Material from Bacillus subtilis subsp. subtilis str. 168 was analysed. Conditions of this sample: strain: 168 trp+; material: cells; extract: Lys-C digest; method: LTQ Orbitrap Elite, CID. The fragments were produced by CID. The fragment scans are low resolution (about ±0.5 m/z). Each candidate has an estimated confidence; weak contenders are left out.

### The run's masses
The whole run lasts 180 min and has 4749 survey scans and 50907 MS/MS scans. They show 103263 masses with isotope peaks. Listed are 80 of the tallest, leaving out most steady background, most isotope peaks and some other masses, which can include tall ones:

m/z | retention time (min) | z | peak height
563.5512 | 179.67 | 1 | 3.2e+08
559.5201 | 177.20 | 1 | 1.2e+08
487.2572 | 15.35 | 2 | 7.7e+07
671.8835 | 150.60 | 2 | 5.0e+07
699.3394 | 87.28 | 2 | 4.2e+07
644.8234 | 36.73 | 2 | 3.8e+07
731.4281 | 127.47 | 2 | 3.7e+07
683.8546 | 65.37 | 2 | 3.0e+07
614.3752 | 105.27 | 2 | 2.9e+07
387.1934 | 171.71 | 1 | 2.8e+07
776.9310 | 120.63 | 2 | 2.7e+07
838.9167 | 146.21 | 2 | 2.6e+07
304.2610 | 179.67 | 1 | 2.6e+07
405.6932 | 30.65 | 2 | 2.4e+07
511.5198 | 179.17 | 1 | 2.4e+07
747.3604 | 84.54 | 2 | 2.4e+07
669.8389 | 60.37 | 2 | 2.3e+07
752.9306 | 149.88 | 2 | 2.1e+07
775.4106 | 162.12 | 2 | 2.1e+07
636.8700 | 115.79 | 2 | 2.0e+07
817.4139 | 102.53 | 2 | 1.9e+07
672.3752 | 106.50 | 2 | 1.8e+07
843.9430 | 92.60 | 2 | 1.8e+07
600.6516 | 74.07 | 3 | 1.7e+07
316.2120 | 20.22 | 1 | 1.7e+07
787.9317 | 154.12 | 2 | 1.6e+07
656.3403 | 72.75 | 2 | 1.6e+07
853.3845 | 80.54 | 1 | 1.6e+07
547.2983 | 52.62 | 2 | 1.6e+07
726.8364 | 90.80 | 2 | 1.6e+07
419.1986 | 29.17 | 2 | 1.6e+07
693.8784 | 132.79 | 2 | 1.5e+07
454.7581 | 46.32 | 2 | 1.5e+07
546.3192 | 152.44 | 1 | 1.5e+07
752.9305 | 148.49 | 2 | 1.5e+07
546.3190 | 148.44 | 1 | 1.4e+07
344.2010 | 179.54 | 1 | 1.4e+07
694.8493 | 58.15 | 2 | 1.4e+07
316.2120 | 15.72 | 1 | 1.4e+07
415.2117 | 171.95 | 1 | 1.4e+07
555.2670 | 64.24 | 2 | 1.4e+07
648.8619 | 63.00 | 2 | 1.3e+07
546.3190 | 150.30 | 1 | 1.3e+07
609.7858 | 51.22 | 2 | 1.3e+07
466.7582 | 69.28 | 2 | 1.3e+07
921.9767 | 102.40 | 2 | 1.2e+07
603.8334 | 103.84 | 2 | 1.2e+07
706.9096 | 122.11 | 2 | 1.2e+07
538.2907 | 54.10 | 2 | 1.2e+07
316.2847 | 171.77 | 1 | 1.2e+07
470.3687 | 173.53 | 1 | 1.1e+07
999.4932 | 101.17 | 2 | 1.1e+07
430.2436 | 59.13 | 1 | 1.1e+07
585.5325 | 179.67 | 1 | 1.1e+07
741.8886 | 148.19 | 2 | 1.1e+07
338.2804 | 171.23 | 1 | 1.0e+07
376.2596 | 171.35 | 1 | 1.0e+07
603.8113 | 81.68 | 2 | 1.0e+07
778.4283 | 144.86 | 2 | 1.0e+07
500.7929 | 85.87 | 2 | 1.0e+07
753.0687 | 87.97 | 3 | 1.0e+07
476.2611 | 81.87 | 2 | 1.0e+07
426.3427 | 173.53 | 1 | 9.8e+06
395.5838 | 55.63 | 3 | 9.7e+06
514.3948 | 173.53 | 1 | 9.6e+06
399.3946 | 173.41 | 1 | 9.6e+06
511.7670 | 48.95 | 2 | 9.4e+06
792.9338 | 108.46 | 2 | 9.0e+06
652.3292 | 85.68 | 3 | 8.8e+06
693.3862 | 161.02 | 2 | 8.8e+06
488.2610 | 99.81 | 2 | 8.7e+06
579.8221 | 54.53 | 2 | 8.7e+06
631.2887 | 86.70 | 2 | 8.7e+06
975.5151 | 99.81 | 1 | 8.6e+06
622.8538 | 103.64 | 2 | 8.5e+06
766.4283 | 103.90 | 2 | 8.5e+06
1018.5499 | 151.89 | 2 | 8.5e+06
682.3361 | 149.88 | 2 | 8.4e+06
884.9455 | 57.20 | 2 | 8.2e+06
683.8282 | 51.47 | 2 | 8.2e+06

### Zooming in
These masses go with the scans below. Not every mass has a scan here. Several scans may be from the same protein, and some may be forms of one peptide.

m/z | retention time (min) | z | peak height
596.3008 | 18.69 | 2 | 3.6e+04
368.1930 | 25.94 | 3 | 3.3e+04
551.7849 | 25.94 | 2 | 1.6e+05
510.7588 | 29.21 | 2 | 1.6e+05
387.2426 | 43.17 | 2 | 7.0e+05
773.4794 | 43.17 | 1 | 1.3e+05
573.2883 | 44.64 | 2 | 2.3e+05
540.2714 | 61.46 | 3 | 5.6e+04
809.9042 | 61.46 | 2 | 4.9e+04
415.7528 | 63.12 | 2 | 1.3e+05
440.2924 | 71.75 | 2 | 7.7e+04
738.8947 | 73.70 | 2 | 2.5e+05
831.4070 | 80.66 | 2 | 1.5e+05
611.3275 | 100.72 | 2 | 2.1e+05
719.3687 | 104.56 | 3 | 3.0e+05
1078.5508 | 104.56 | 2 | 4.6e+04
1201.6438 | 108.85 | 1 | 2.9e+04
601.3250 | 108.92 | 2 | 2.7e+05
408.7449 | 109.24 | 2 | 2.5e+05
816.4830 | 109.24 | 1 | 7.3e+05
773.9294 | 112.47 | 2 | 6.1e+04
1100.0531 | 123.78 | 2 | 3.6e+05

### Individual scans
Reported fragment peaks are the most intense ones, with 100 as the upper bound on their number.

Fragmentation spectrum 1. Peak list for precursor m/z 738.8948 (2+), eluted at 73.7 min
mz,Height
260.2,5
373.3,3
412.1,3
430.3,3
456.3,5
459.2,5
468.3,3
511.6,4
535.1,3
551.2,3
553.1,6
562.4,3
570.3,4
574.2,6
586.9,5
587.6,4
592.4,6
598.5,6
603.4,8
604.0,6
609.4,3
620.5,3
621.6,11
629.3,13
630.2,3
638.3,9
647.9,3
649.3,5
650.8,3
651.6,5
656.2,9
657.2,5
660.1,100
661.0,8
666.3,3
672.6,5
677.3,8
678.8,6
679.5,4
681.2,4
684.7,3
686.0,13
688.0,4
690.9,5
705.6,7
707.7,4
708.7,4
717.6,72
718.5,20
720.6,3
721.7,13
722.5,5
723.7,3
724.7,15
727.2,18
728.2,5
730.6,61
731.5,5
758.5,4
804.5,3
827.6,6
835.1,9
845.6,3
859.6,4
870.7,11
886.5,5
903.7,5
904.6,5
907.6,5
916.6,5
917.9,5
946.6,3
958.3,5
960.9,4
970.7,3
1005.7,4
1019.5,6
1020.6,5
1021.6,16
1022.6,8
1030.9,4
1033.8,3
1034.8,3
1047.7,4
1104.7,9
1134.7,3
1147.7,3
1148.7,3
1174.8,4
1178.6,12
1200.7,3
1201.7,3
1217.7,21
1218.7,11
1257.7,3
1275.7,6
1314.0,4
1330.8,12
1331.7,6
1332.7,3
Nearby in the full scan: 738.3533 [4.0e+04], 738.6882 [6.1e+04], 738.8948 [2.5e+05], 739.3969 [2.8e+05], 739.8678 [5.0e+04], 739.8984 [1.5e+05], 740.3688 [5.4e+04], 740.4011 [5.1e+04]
Ranked matches:
- (+43.01)-DLTGGYTRNPVLK, 0.85
Peak annotations:
260.2  y2
373.3  b3
430.3  b4
456.3  y4
570.3  y5
603.4  y11^2
660.1  y12^2
827.6  y7
907.6  b8
1021.6  b9
1022.6  b9+i
1047.7  y9
1104.7  y10
1200.7  b11-17
1201.7  b11-17+i
1217.7  b11
1218.7  b11+i
1330.8  b12
1331.7  b12+i

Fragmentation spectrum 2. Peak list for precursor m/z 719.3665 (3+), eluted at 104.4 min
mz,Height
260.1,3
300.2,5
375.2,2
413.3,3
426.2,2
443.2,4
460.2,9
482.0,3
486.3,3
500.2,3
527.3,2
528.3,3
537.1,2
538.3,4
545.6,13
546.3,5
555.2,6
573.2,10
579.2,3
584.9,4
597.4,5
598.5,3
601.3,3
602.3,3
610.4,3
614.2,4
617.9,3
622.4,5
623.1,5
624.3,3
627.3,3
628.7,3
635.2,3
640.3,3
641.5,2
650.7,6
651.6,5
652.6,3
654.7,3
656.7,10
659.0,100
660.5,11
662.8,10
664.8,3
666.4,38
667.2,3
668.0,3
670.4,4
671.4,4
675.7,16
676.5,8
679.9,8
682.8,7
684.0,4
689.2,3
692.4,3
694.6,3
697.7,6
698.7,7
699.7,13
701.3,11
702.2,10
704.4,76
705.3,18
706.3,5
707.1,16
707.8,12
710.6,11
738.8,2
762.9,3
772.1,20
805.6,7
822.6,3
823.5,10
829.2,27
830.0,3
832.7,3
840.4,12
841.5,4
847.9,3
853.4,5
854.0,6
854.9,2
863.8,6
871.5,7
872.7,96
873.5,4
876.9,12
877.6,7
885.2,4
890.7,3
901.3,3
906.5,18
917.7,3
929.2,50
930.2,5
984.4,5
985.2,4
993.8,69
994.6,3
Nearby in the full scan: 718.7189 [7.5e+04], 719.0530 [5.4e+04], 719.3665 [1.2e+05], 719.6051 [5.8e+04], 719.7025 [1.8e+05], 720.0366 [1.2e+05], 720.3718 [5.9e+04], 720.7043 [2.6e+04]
Ranked matches:
- GIEISNLLPEQRMQERGW, 0.99
Peak annotations:
300.2  b3
413.3  b4
460.2  b9-18^2
500.2  b5
659.0  y10^2
662.8  y16^3
675.7  b12^2
772.1  y12^2
823.5  b8-17
829.2  y13^2
840.4  b8
841.5  b8+i
872.7  y14^2
929.2  y15^2
993.8  y16^2

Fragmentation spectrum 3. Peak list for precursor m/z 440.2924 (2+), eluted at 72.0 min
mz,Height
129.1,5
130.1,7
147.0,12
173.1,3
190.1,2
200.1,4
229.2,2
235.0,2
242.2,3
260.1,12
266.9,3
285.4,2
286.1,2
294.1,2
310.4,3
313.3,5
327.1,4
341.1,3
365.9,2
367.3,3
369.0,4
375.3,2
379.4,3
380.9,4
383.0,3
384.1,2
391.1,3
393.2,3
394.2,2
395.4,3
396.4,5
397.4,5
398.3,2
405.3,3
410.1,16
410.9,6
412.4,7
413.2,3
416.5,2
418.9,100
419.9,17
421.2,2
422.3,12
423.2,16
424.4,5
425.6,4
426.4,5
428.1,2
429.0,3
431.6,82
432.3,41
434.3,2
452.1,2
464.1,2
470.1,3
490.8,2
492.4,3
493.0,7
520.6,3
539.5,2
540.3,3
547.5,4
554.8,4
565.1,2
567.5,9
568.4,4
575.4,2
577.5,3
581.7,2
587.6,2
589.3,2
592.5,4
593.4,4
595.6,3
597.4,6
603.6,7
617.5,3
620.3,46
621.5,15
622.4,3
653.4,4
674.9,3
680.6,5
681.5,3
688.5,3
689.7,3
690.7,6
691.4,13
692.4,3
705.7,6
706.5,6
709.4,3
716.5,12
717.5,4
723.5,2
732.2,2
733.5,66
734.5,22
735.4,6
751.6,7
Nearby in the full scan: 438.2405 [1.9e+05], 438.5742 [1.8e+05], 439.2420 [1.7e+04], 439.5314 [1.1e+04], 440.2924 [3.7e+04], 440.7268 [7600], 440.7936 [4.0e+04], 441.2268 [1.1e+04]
Ranked matches:
- (+43.01)-RLPPLLK, 0.80
Peak annotations:
130.1  y1-17
147.0  y1
200.1  b1
242.2  y2-18
260.1  y2
393.2  b3-17
410.1  b3
431.6  prec-18^2
567.5  y5
568.4  y5+i
620.3  b5
621.5  b5+i
716.5  b6-17
717.5  b6-17+i
733.5  b6
734.5  b6+i

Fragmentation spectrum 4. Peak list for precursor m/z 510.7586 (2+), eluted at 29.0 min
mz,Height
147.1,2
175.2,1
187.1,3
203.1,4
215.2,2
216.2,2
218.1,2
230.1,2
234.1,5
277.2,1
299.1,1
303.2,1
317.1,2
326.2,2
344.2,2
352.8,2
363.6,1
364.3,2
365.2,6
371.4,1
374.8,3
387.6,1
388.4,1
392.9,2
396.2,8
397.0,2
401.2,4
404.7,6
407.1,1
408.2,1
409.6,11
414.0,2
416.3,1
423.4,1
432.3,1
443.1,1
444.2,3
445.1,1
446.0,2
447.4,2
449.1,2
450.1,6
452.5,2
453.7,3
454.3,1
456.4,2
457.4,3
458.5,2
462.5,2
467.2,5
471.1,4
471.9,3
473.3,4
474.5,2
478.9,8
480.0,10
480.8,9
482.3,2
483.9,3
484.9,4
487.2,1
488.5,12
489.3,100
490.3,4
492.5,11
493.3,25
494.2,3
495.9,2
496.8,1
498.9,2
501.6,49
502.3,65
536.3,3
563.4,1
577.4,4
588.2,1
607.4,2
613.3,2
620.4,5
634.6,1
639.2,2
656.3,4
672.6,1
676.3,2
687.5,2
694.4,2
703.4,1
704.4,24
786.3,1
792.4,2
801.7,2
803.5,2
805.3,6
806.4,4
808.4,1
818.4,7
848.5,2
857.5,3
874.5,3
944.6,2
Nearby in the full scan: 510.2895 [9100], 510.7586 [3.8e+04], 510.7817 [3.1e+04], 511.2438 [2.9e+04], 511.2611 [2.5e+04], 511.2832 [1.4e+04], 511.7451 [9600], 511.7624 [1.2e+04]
Ranked matches:
- SDNPAK(+43.01)FAK, 0.80
Peak annotations:
203.1  b2
365.2  y3
396.2  b4-18
409.6  y7^2
501.6  prec-18^2
536.3  y4
656.3  b6
704.4  y6
818.4  y7
874.5  b8

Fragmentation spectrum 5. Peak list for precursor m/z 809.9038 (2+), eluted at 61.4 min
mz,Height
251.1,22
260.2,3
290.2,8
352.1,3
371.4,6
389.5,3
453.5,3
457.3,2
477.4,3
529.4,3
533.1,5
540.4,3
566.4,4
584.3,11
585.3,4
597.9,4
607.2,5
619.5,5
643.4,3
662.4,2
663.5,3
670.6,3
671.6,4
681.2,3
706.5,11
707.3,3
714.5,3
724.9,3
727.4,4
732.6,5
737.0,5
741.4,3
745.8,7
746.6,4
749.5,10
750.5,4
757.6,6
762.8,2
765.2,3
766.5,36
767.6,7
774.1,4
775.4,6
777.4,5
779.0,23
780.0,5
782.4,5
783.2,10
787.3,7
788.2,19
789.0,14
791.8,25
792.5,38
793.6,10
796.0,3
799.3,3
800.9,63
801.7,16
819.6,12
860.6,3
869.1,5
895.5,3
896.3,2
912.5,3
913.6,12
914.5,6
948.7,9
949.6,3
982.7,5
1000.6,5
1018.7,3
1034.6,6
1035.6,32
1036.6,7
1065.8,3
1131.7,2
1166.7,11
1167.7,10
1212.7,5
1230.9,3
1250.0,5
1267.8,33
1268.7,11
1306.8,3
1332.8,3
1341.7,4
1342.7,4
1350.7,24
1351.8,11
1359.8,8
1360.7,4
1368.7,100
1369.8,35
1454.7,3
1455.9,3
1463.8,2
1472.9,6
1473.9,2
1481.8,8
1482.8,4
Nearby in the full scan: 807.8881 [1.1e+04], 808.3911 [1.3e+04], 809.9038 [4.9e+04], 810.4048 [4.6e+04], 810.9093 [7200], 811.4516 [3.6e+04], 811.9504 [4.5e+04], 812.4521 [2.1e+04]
Ranked matches:
- HLTTMSELSTEEIK, 0.99
Peak annotations:
251.1  b2
260.2  y2
352.1  b3
371.4  y3-18
389.5  y3
453.5  b4
566.4  b5-18
584.3  b5
585.3  b5+i
619.5  y5
643.4  a6
706.5  y6
707.3  y6+i
782.4  b7-18
800.9  prec-18^2
819.6  y7
895.5  b8-18
913.6  b8
914.5  b8+i
948.7  y8
949.6  y8+i
982.7  b9-18
1000.6  b9
1018.7  y9-17
1035.6  y9
1036.6  y9+i
1166.7  y10
1167.7  y10+i
1212.7  b11-18
1267.8  y11
1268.7  y11+i
1341.7  b12-18
1342.7  b12-18+i
1350.7  y12-18
1351.8  y12-18+i
1359.8  b12
1360.7  b12+i
1368.7  y12
1369.8  y12+i
1454.7  b13-18
1463.8  y13-18
1472.9  b13
1473.9  b13+i
1481.8  y13
1482.8  y13+i

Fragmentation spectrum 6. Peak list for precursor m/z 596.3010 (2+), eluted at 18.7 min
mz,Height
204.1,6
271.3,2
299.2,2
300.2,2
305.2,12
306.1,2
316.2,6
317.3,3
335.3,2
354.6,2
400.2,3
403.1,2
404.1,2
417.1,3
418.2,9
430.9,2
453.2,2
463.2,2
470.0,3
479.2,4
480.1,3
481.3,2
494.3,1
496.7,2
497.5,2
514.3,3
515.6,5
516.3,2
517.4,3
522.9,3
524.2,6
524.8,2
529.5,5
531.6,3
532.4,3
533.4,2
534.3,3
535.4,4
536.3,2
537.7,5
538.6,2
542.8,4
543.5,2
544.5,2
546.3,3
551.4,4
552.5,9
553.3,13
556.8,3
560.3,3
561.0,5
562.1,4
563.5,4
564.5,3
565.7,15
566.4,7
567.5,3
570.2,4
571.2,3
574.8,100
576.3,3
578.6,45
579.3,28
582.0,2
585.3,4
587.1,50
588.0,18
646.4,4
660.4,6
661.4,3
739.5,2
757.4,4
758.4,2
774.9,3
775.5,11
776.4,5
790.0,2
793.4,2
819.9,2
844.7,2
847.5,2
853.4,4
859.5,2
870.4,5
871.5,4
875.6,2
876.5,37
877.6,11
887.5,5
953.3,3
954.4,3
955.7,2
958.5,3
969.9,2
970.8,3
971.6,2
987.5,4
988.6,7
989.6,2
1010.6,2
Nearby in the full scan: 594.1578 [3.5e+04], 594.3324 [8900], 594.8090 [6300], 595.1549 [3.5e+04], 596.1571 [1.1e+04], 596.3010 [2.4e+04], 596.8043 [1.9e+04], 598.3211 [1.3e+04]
Ranked matches:
- (+43.01)-SGKTDNQLTGK, 0.55
- SGK(+43.01)TDNQLTGK, 0.35
Positional isomers that this scan does not fully resolve.
Peak annotations under the best match:
204.1  y2
305.2  y3
316.2  b3
418.2  y4
546.3  y5
587.1  prec-18^2
646.4  b6
660.4  y6
661.4  y6+i
775.5  y7
776.4  y7+i
870.4  b8-17
876.5  y8
877.6  y8+i
887.5  b8
987.5  y9-17
988.6  b9
989.6  b9+i

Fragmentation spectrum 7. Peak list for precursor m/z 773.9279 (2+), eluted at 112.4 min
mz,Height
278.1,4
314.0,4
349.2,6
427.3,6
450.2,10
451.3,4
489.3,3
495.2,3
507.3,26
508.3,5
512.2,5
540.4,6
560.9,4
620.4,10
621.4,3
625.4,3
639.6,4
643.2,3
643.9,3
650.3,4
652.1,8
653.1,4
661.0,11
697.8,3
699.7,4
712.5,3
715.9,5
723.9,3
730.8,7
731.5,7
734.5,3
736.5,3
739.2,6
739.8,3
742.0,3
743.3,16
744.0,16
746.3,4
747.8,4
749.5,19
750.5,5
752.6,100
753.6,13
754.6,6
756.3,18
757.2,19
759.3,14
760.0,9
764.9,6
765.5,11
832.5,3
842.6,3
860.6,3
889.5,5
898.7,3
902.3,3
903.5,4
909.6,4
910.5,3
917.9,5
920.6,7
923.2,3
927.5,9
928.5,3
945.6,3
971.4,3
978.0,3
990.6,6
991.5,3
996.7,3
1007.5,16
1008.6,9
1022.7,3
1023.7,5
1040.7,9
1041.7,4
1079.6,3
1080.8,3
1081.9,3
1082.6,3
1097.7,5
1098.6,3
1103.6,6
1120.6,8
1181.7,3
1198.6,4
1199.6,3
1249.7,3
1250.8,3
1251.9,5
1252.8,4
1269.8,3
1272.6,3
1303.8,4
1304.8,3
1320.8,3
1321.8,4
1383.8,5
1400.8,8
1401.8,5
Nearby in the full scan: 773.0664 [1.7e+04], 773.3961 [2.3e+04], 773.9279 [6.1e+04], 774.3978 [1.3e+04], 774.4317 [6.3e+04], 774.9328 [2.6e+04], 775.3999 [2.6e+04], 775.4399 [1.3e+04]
Ranked matches:
- LIAELSK(+43.01)ELGTAMK, 0.90
Peak annotations:
278.1  y2
349.2  y3
427.3  b4
450.2  y4
451.3  y4+i
489.3  y5-18
507.3  y5
508.3  y5+i
540.4  b5
620.4  y6
621.4  y6+i
661.0  y12^2
731.5  y7-18
749.5  y7
750.5  y7+i
903.5  y8-17
909.6  b8-18
927.5  b8
928.5  b8+i
1007.5  y9
1008.6  y9+i
1022.7  b9-18
1023.7  b9-17
1040.7  b9
1041.7  b9+i
1079.6  b10-18
1097.7  b10
1098.6  b10+i
1103.6  y10-17
1120.6  y10
1181.7  b11-17
1198.6  b11
1199.6  b11+i
1249.7  y11
1250.8  y11+i
1269.8  b12
1383.8  b13-17
1400.8  b13
1401.8  b13+i

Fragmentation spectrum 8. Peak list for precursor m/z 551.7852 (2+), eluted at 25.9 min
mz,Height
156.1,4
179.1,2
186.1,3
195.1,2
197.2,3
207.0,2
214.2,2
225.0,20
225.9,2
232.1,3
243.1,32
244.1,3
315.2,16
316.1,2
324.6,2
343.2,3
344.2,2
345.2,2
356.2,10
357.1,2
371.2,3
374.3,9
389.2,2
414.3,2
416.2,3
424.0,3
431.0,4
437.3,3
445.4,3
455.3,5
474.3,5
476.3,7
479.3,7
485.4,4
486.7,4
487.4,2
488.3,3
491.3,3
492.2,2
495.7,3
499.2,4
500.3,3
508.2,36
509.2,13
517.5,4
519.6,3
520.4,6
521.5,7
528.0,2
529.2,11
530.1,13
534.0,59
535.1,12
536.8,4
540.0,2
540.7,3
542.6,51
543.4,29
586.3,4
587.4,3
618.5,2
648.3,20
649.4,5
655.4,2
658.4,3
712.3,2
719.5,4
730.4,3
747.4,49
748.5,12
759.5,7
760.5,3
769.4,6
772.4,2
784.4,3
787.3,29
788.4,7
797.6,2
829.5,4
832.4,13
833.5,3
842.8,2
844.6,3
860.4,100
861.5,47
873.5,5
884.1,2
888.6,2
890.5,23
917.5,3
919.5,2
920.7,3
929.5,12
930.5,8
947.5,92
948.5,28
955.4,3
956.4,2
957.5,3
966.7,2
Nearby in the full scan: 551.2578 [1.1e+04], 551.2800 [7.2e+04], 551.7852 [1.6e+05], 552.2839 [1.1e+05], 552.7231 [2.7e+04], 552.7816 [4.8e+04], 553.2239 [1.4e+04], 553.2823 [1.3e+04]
Ranked matches:
- RGEAAYVISH, 0.99
Peak annotations:
156.1  y1
186.1  a2
197.2  b2-17
214.2  b2
225.0  y2-18
243.1  y2
315.2  a3
343.2  b3
356.2  y3
357.1  y3+i
374.3  b7^2
455.3  y4
485.4  b5
542.6  prec-18^2
648.3  b6
649.4  b6+i
730.4  b7-17
747.4  b7
748.5  b7+i
832.4  a8
860.4  b8
861.5  b8+i
929.5  b9-18
947.5  b9
948.5  b9+i

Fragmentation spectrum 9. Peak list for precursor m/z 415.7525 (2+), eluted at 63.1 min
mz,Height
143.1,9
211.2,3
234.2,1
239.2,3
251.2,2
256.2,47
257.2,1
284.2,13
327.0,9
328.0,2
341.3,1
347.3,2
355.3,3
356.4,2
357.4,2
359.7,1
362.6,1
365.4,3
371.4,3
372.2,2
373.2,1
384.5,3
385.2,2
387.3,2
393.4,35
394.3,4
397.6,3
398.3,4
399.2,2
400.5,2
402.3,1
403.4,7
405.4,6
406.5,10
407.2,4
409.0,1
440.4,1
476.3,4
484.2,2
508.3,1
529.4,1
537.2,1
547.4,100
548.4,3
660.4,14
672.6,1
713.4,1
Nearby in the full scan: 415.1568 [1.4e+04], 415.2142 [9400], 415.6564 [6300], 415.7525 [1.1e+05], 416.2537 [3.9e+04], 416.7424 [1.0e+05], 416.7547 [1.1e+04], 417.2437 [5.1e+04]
Ranked matches:
- (+57.02)-LIAELSK, 0.85
Peak annotations:
143.1  a1
256.2  a2
284.2  b2
355.3  b3
406.5  prec-18^2
476.3  y4
547.4  y5
548.4  y5+i
660.4  y6

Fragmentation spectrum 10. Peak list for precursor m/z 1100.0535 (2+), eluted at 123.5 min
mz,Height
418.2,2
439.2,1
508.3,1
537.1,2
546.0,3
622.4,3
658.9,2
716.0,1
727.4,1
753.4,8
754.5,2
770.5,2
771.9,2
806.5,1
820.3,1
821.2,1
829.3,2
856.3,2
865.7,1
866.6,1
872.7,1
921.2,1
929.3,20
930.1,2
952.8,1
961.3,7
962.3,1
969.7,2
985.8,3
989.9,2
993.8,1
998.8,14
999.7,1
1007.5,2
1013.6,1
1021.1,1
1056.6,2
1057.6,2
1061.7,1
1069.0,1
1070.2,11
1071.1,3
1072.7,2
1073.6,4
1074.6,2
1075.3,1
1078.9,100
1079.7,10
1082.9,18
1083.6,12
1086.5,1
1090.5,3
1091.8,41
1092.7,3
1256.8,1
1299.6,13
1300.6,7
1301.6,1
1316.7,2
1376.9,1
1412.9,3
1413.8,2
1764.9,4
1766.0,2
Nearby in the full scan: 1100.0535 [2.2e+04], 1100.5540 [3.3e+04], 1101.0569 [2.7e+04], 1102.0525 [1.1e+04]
Ranked matches:
- (+43.01)-GIEISNLLPEQRMQERGW, 0.55
Peak annotations:
418.2  y3
753.4  b7-17
754.5  b7-17+i
770.5  b7
771.9  y12^2
929.3  y15^2
1072.7  y8-18
1073.6  y8-17
1074.6  y8-17+i
1090.5  y8
1299.6  y10-17
1300.6  y10-17+i
1316.7  y10
1412.9  y11-17
1413.8  y11-17+i
1764.9  b15-17
1766.0  b15-17+i

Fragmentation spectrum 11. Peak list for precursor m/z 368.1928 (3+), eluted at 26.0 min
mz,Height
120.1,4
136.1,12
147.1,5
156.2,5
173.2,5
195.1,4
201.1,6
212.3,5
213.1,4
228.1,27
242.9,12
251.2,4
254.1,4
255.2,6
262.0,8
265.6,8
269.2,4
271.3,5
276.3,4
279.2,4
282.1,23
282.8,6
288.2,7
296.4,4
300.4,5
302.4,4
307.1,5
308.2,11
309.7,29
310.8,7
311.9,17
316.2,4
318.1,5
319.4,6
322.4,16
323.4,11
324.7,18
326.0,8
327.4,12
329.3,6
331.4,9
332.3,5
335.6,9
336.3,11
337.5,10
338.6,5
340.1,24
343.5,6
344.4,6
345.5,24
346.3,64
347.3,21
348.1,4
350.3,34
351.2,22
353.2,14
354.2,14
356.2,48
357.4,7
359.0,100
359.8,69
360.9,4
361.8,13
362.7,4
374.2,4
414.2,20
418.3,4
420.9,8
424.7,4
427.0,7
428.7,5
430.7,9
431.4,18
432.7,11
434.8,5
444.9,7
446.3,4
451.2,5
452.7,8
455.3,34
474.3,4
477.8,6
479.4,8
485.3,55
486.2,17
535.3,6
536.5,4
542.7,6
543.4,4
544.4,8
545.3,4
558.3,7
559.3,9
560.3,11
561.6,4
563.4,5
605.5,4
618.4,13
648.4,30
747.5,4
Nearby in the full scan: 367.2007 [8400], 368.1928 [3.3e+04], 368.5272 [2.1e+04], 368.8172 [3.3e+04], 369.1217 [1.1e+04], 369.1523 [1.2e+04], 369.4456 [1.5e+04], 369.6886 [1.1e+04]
The same neutral mass as scan 8, in a different charge state and at about the same time. Shared peaks include scan 8's b5, b6, b7, y1, y3 and y4.
Ranked matches:
- RGEAAYVISH, 0.99
Peak annotations:
136.1  imm Y
156.2  y1
309.7  y5^2
324.7  b6^2
345.5  y6^2
356.2  y3
414.2  b4
430.7  b8^2
455.3  y4
485.3  b5
486.2  b5+i
618.4  y5
648.4  b6
747.5  b7

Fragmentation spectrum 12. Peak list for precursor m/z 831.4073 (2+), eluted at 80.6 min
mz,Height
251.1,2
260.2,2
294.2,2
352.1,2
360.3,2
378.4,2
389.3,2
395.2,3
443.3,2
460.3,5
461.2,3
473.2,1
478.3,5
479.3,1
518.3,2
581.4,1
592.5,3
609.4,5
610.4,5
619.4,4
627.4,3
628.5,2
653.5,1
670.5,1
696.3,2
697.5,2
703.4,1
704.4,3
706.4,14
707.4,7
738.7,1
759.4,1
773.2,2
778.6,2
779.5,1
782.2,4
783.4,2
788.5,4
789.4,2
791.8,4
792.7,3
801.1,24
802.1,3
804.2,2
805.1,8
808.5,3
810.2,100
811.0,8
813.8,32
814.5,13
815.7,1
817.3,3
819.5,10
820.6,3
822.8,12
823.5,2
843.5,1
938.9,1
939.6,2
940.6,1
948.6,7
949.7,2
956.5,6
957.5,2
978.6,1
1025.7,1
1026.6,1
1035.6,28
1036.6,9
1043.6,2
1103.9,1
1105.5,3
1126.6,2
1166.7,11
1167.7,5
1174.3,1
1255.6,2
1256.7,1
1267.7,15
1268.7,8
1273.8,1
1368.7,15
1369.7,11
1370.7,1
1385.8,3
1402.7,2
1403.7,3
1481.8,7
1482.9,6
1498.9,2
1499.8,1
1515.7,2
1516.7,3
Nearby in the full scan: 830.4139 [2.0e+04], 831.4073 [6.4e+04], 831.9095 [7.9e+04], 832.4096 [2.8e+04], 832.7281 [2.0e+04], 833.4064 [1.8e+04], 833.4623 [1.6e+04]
Relative to scan 5, the neutral mass is about 43.01 Da heavier. Recurring here: scan 5's y6, y7, y8, y9, y10, y11, y12 and y13. Shifted by that mass: scan 5's b2 to 294.2, b3 to 395.2, b5 to 627.4, b8 to 956.5, b9 to 1043.6.
Ranked matches:
- (+43.01)-HLTTMSELSTEEIK, 0.90
Peak annotations:
260.2  y2
294.2  b2
395.2  b3
478.3  b4-18
479.3  b4-18+i
518.3  y4
609.4  b5-18
619.4  y5
627.4  b5
706.4  y6
707.4  y6+i
819.5  y7
820.6  y7+i
948.6  y8
949.7  y8+i
956.5  b8
957.5  b8+i
1035.6  y9
1036.6  y9+i
1043.6  b9
1126.6  b10-18
1166.7  y10
1167.7  y10+i
1255.6  b11-18
1256.7  b11-18+i
1267.7  y11
1268.7  y11+i
1368.7  y12
1369.7  y12+i
1402.7  b12
1481.8  y13
1482.9  y13+i
1515.7  b13
1516.7  b13+i

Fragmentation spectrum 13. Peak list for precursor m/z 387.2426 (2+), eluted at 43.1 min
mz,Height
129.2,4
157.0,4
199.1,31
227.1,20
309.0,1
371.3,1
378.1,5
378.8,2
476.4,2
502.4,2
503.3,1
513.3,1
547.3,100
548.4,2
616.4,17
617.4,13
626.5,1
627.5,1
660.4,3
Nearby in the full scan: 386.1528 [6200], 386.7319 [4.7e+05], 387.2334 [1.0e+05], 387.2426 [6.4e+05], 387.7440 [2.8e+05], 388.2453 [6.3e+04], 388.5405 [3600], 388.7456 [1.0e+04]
Relative to scan 9, this peptide measures about 57.02 Da lighter. Shared peaks include that scan's y5 and y6. Moved by the same mass: scan 9's b2 to 227.1.
Ranked matches:
- LIAELSK, 0.98
Peak annotations:
129.2  y1-18
199.1  a2
227.1  b2
378.1  prec-18^2
547.3  y5
548.4  y5+i
660.4  y6

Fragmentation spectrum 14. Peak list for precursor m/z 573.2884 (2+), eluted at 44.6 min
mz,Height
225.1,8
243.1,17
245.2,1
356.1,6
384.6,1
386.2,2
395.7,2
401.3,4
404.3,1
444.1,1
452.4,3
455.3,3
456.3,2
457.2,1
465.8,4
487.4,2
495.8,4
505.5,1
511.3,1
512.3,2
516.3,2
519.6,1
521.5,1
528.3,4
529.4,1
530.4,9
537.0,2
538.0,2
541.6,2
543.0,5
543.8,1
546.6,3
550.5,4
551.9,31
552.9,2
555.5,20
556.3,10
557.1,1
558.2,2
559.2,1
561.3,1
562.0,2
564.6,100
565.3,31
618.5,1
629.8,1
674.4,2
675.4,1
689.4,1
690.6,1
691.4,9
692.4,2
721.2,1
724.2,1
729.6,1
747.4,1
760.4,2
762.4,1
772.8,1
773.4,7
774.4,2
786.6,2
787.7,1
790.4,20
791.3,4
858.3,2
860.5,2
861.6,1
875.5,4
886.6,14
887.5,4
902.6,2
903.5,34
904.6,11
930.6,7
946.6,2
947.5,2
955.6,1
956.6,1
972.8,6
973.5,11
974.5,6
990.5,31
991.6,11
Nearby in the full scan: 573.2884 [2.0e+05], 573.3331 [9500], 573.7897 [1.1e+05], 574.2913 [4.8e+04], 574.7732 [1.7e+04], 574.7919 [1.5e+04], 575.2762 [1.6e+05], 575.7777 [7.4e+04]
Compared with scan 11, the neutral mass is about 43.01 Da heavier. Shared peaks include scan 11's y3 and y4. Shifted by that mass: that scan's b5 to 528.3, b6 to 691.4, b7 to 790.4.
Ranked matches:
- (+43.01)-RGEAAYVISH, 0.85
Peak annotations:
225.1  y2-18
243.1  y2
356.1  y3
395.7  b7^2
455.3  y4
495.8  b9^2
528.3  b5
529.4  b5+i
564.6  prec-18^2
565.3  prec-17^2
691.4  b6
692.4  b6+i
773.4  b7-17
774.4  b7-17+i
790.4  b7
791.3  b7+i
875.5  a8
886.6  b8-17
887.5  b8-17+i
903.5  b8
904.6  b8+i
946.6  y9
973.5  b9-17
974.5  b9-17+i
990.5  b9
991.6  b9+i

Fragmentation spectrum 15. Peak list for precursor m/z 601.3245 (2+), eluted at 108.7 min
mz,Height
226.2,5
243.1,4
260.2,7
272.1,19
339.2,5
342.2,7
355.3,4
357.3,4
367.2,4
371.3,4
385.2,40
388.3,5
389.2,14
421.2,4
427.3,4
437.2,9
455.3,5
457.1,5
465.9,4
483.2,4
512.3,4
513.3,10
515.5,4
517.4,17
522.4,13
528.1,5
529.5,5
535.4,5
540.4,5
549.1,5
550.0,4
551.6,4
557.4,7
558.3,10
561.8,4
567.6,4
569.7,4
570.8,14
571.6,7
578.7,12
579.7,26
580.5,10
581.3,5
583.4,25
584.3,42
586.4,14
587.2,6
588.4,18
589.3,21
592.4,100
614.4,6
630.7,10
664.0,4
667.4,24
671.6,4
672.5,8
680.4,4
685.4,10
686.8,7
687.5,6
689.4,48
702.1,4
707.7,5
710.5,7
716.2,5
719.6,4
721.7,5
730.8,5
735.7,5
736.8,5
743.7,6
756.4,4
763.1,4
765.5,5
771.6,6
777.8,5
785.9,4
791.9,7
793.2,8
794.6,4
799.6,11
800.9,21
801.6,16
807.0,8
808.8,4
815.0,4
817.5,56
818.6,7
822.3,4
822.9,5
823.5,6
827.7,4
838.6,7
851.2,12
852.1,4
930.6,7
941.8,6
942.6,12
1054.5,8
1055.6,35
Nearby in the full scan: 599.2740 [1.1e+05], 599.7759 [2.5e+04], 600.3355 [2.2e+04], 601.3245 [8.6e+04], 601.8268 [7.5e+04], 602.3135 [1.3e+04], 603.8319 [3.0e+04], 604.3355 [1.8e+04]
Ranked matches:
- (+43.01)-DLLQTAQELK, 0.85
Peak annotations:
260.2  y2
272.1  b2
357.3  a3
367.2  b3-18
371.3  y3-18
385.2  b3
389.2  y3
513.3  b4
517.4  y4
522.4  y9^2
586.4  a5
588.4  y5
592.4  prec-18^2
614.4  b5
667.4  b6-18
685.4  b6
689.4  y6
817.5  y7
818.6  y7+i
930.6  y8
942.6  b8
1055.6  b9

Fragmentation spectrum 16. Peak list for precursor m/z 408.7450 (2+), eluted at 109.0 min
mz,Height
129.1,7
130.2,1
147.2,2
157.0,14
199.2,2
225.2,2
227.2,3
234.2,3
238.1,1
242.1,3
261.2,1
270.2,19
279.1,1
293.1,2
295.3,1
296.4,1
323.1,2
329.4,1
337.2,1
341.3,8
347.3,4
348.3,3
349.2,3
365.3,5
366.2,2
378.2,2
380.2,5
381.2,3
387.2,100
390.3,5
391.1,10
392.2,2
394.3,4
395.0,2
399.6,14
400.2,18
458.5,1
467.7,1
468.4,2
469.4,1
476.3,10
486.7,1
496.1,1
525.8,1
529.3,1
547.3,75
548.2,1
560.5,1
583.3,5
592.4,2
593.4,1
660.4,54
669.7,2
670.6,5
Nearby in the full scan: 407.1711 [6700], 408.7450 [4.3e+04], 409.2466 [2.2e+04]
Against scan 9, the neutral mass is about 14.01 Da lighter. The peaks in common include that scan's y4, y5 and y6. Shifted by that mass: scan 9's b2 to 270.2, b3 to 341.3.
Ranked matches:
- (+43.01)-LIAELSK, 0.85
Peak annotations:
147.2  y1
157.0  b1
234.2  y2
270.2  b2
341.3  b3
347.3  y3
399.6  prec-18^2
476.3  y4
547.3  y5
548.2  y5+i
583.3  b5
660.4  y6
670.6  b6

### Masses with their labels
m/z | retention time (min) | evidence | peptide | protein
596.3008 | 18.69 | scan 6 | (+43.01)-SGKTDNQLTGK (site uncertain) | pyrB
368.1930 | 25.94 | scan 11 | RGEAAYVISH | pyrB
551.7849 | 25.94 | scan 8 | RGEAAYVISH | pyrB
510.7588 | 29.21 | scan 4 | SDNPAK(+43.01)FAK (uncertain) | pdxS, if the peptide is right
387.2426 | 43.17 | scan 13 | LIAELSK | pdxS
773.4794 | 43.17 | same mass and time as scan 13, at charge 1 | LIAELSK | pdxS
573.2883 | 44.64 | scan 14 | (+43.01)-RGEAAYVISH | pyrB
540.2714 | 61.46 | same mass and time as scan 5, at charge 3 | HLTTMSELSTEEIK | pyrB
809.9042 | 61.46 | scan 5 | HLTTMSELSTEEIK | pyrB
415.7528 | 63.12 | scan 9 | (+57.02)-LIAELSK | pdxS
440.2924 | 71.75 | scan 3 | (+43.01)-RLPPLLK (uncertain) | ecsA (or a close relative), if the peptide is right
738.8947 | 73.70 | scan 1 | (+43.01)-DLTGGYTRNPVLK | ecsA
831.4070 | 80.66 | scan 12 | (+43.01)-HLTTMSELSTEEIK | pyrB
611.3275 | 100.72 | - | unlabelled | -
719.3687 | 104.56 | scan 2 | GIEISNLLPEQRMQERGW | pdxS
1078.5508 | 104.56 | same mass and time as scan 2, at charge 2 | GIEISNLLPEQRMQERGW | pdxS
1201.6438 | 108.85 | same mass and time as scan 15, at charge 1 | (+43.01)-DLLQTAQELK | pyrB
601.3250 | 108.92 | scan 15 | (+43.01)-DLLQTAQELK | pyrB
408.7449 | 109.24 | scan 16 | (+43.01)-LIAELSK | pdxS
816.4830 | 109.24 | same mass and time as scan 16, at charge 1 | (+43.01)-LIAELSK | pdxS
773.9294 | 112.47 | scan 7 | LIAELSK(+43.01)ELGTAMK | pdxS
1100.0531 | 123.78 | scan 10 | (+43.01)-GIEISNLLPEQRMQERGW (uncertain) | pdxS, if the peptide is right

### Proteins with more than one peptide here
- Scans 2, 7, 9, 13 and 16: 3 peptides of Pyridoxal 5'-phosphate synthase subunit PdxS (pdxS, P37527). These scans cover residues 263-294 of its 294 residues. Scans 4 and 10 may belong here too.
- Scans 5, 6, 8, 11, 12, 14 and 15: 4 peptides of Aspartate carbamoyltransferase catalytic subunit (pyrB, P05654). These scans cover residues 3-37 and 295-304 of its 304 residues.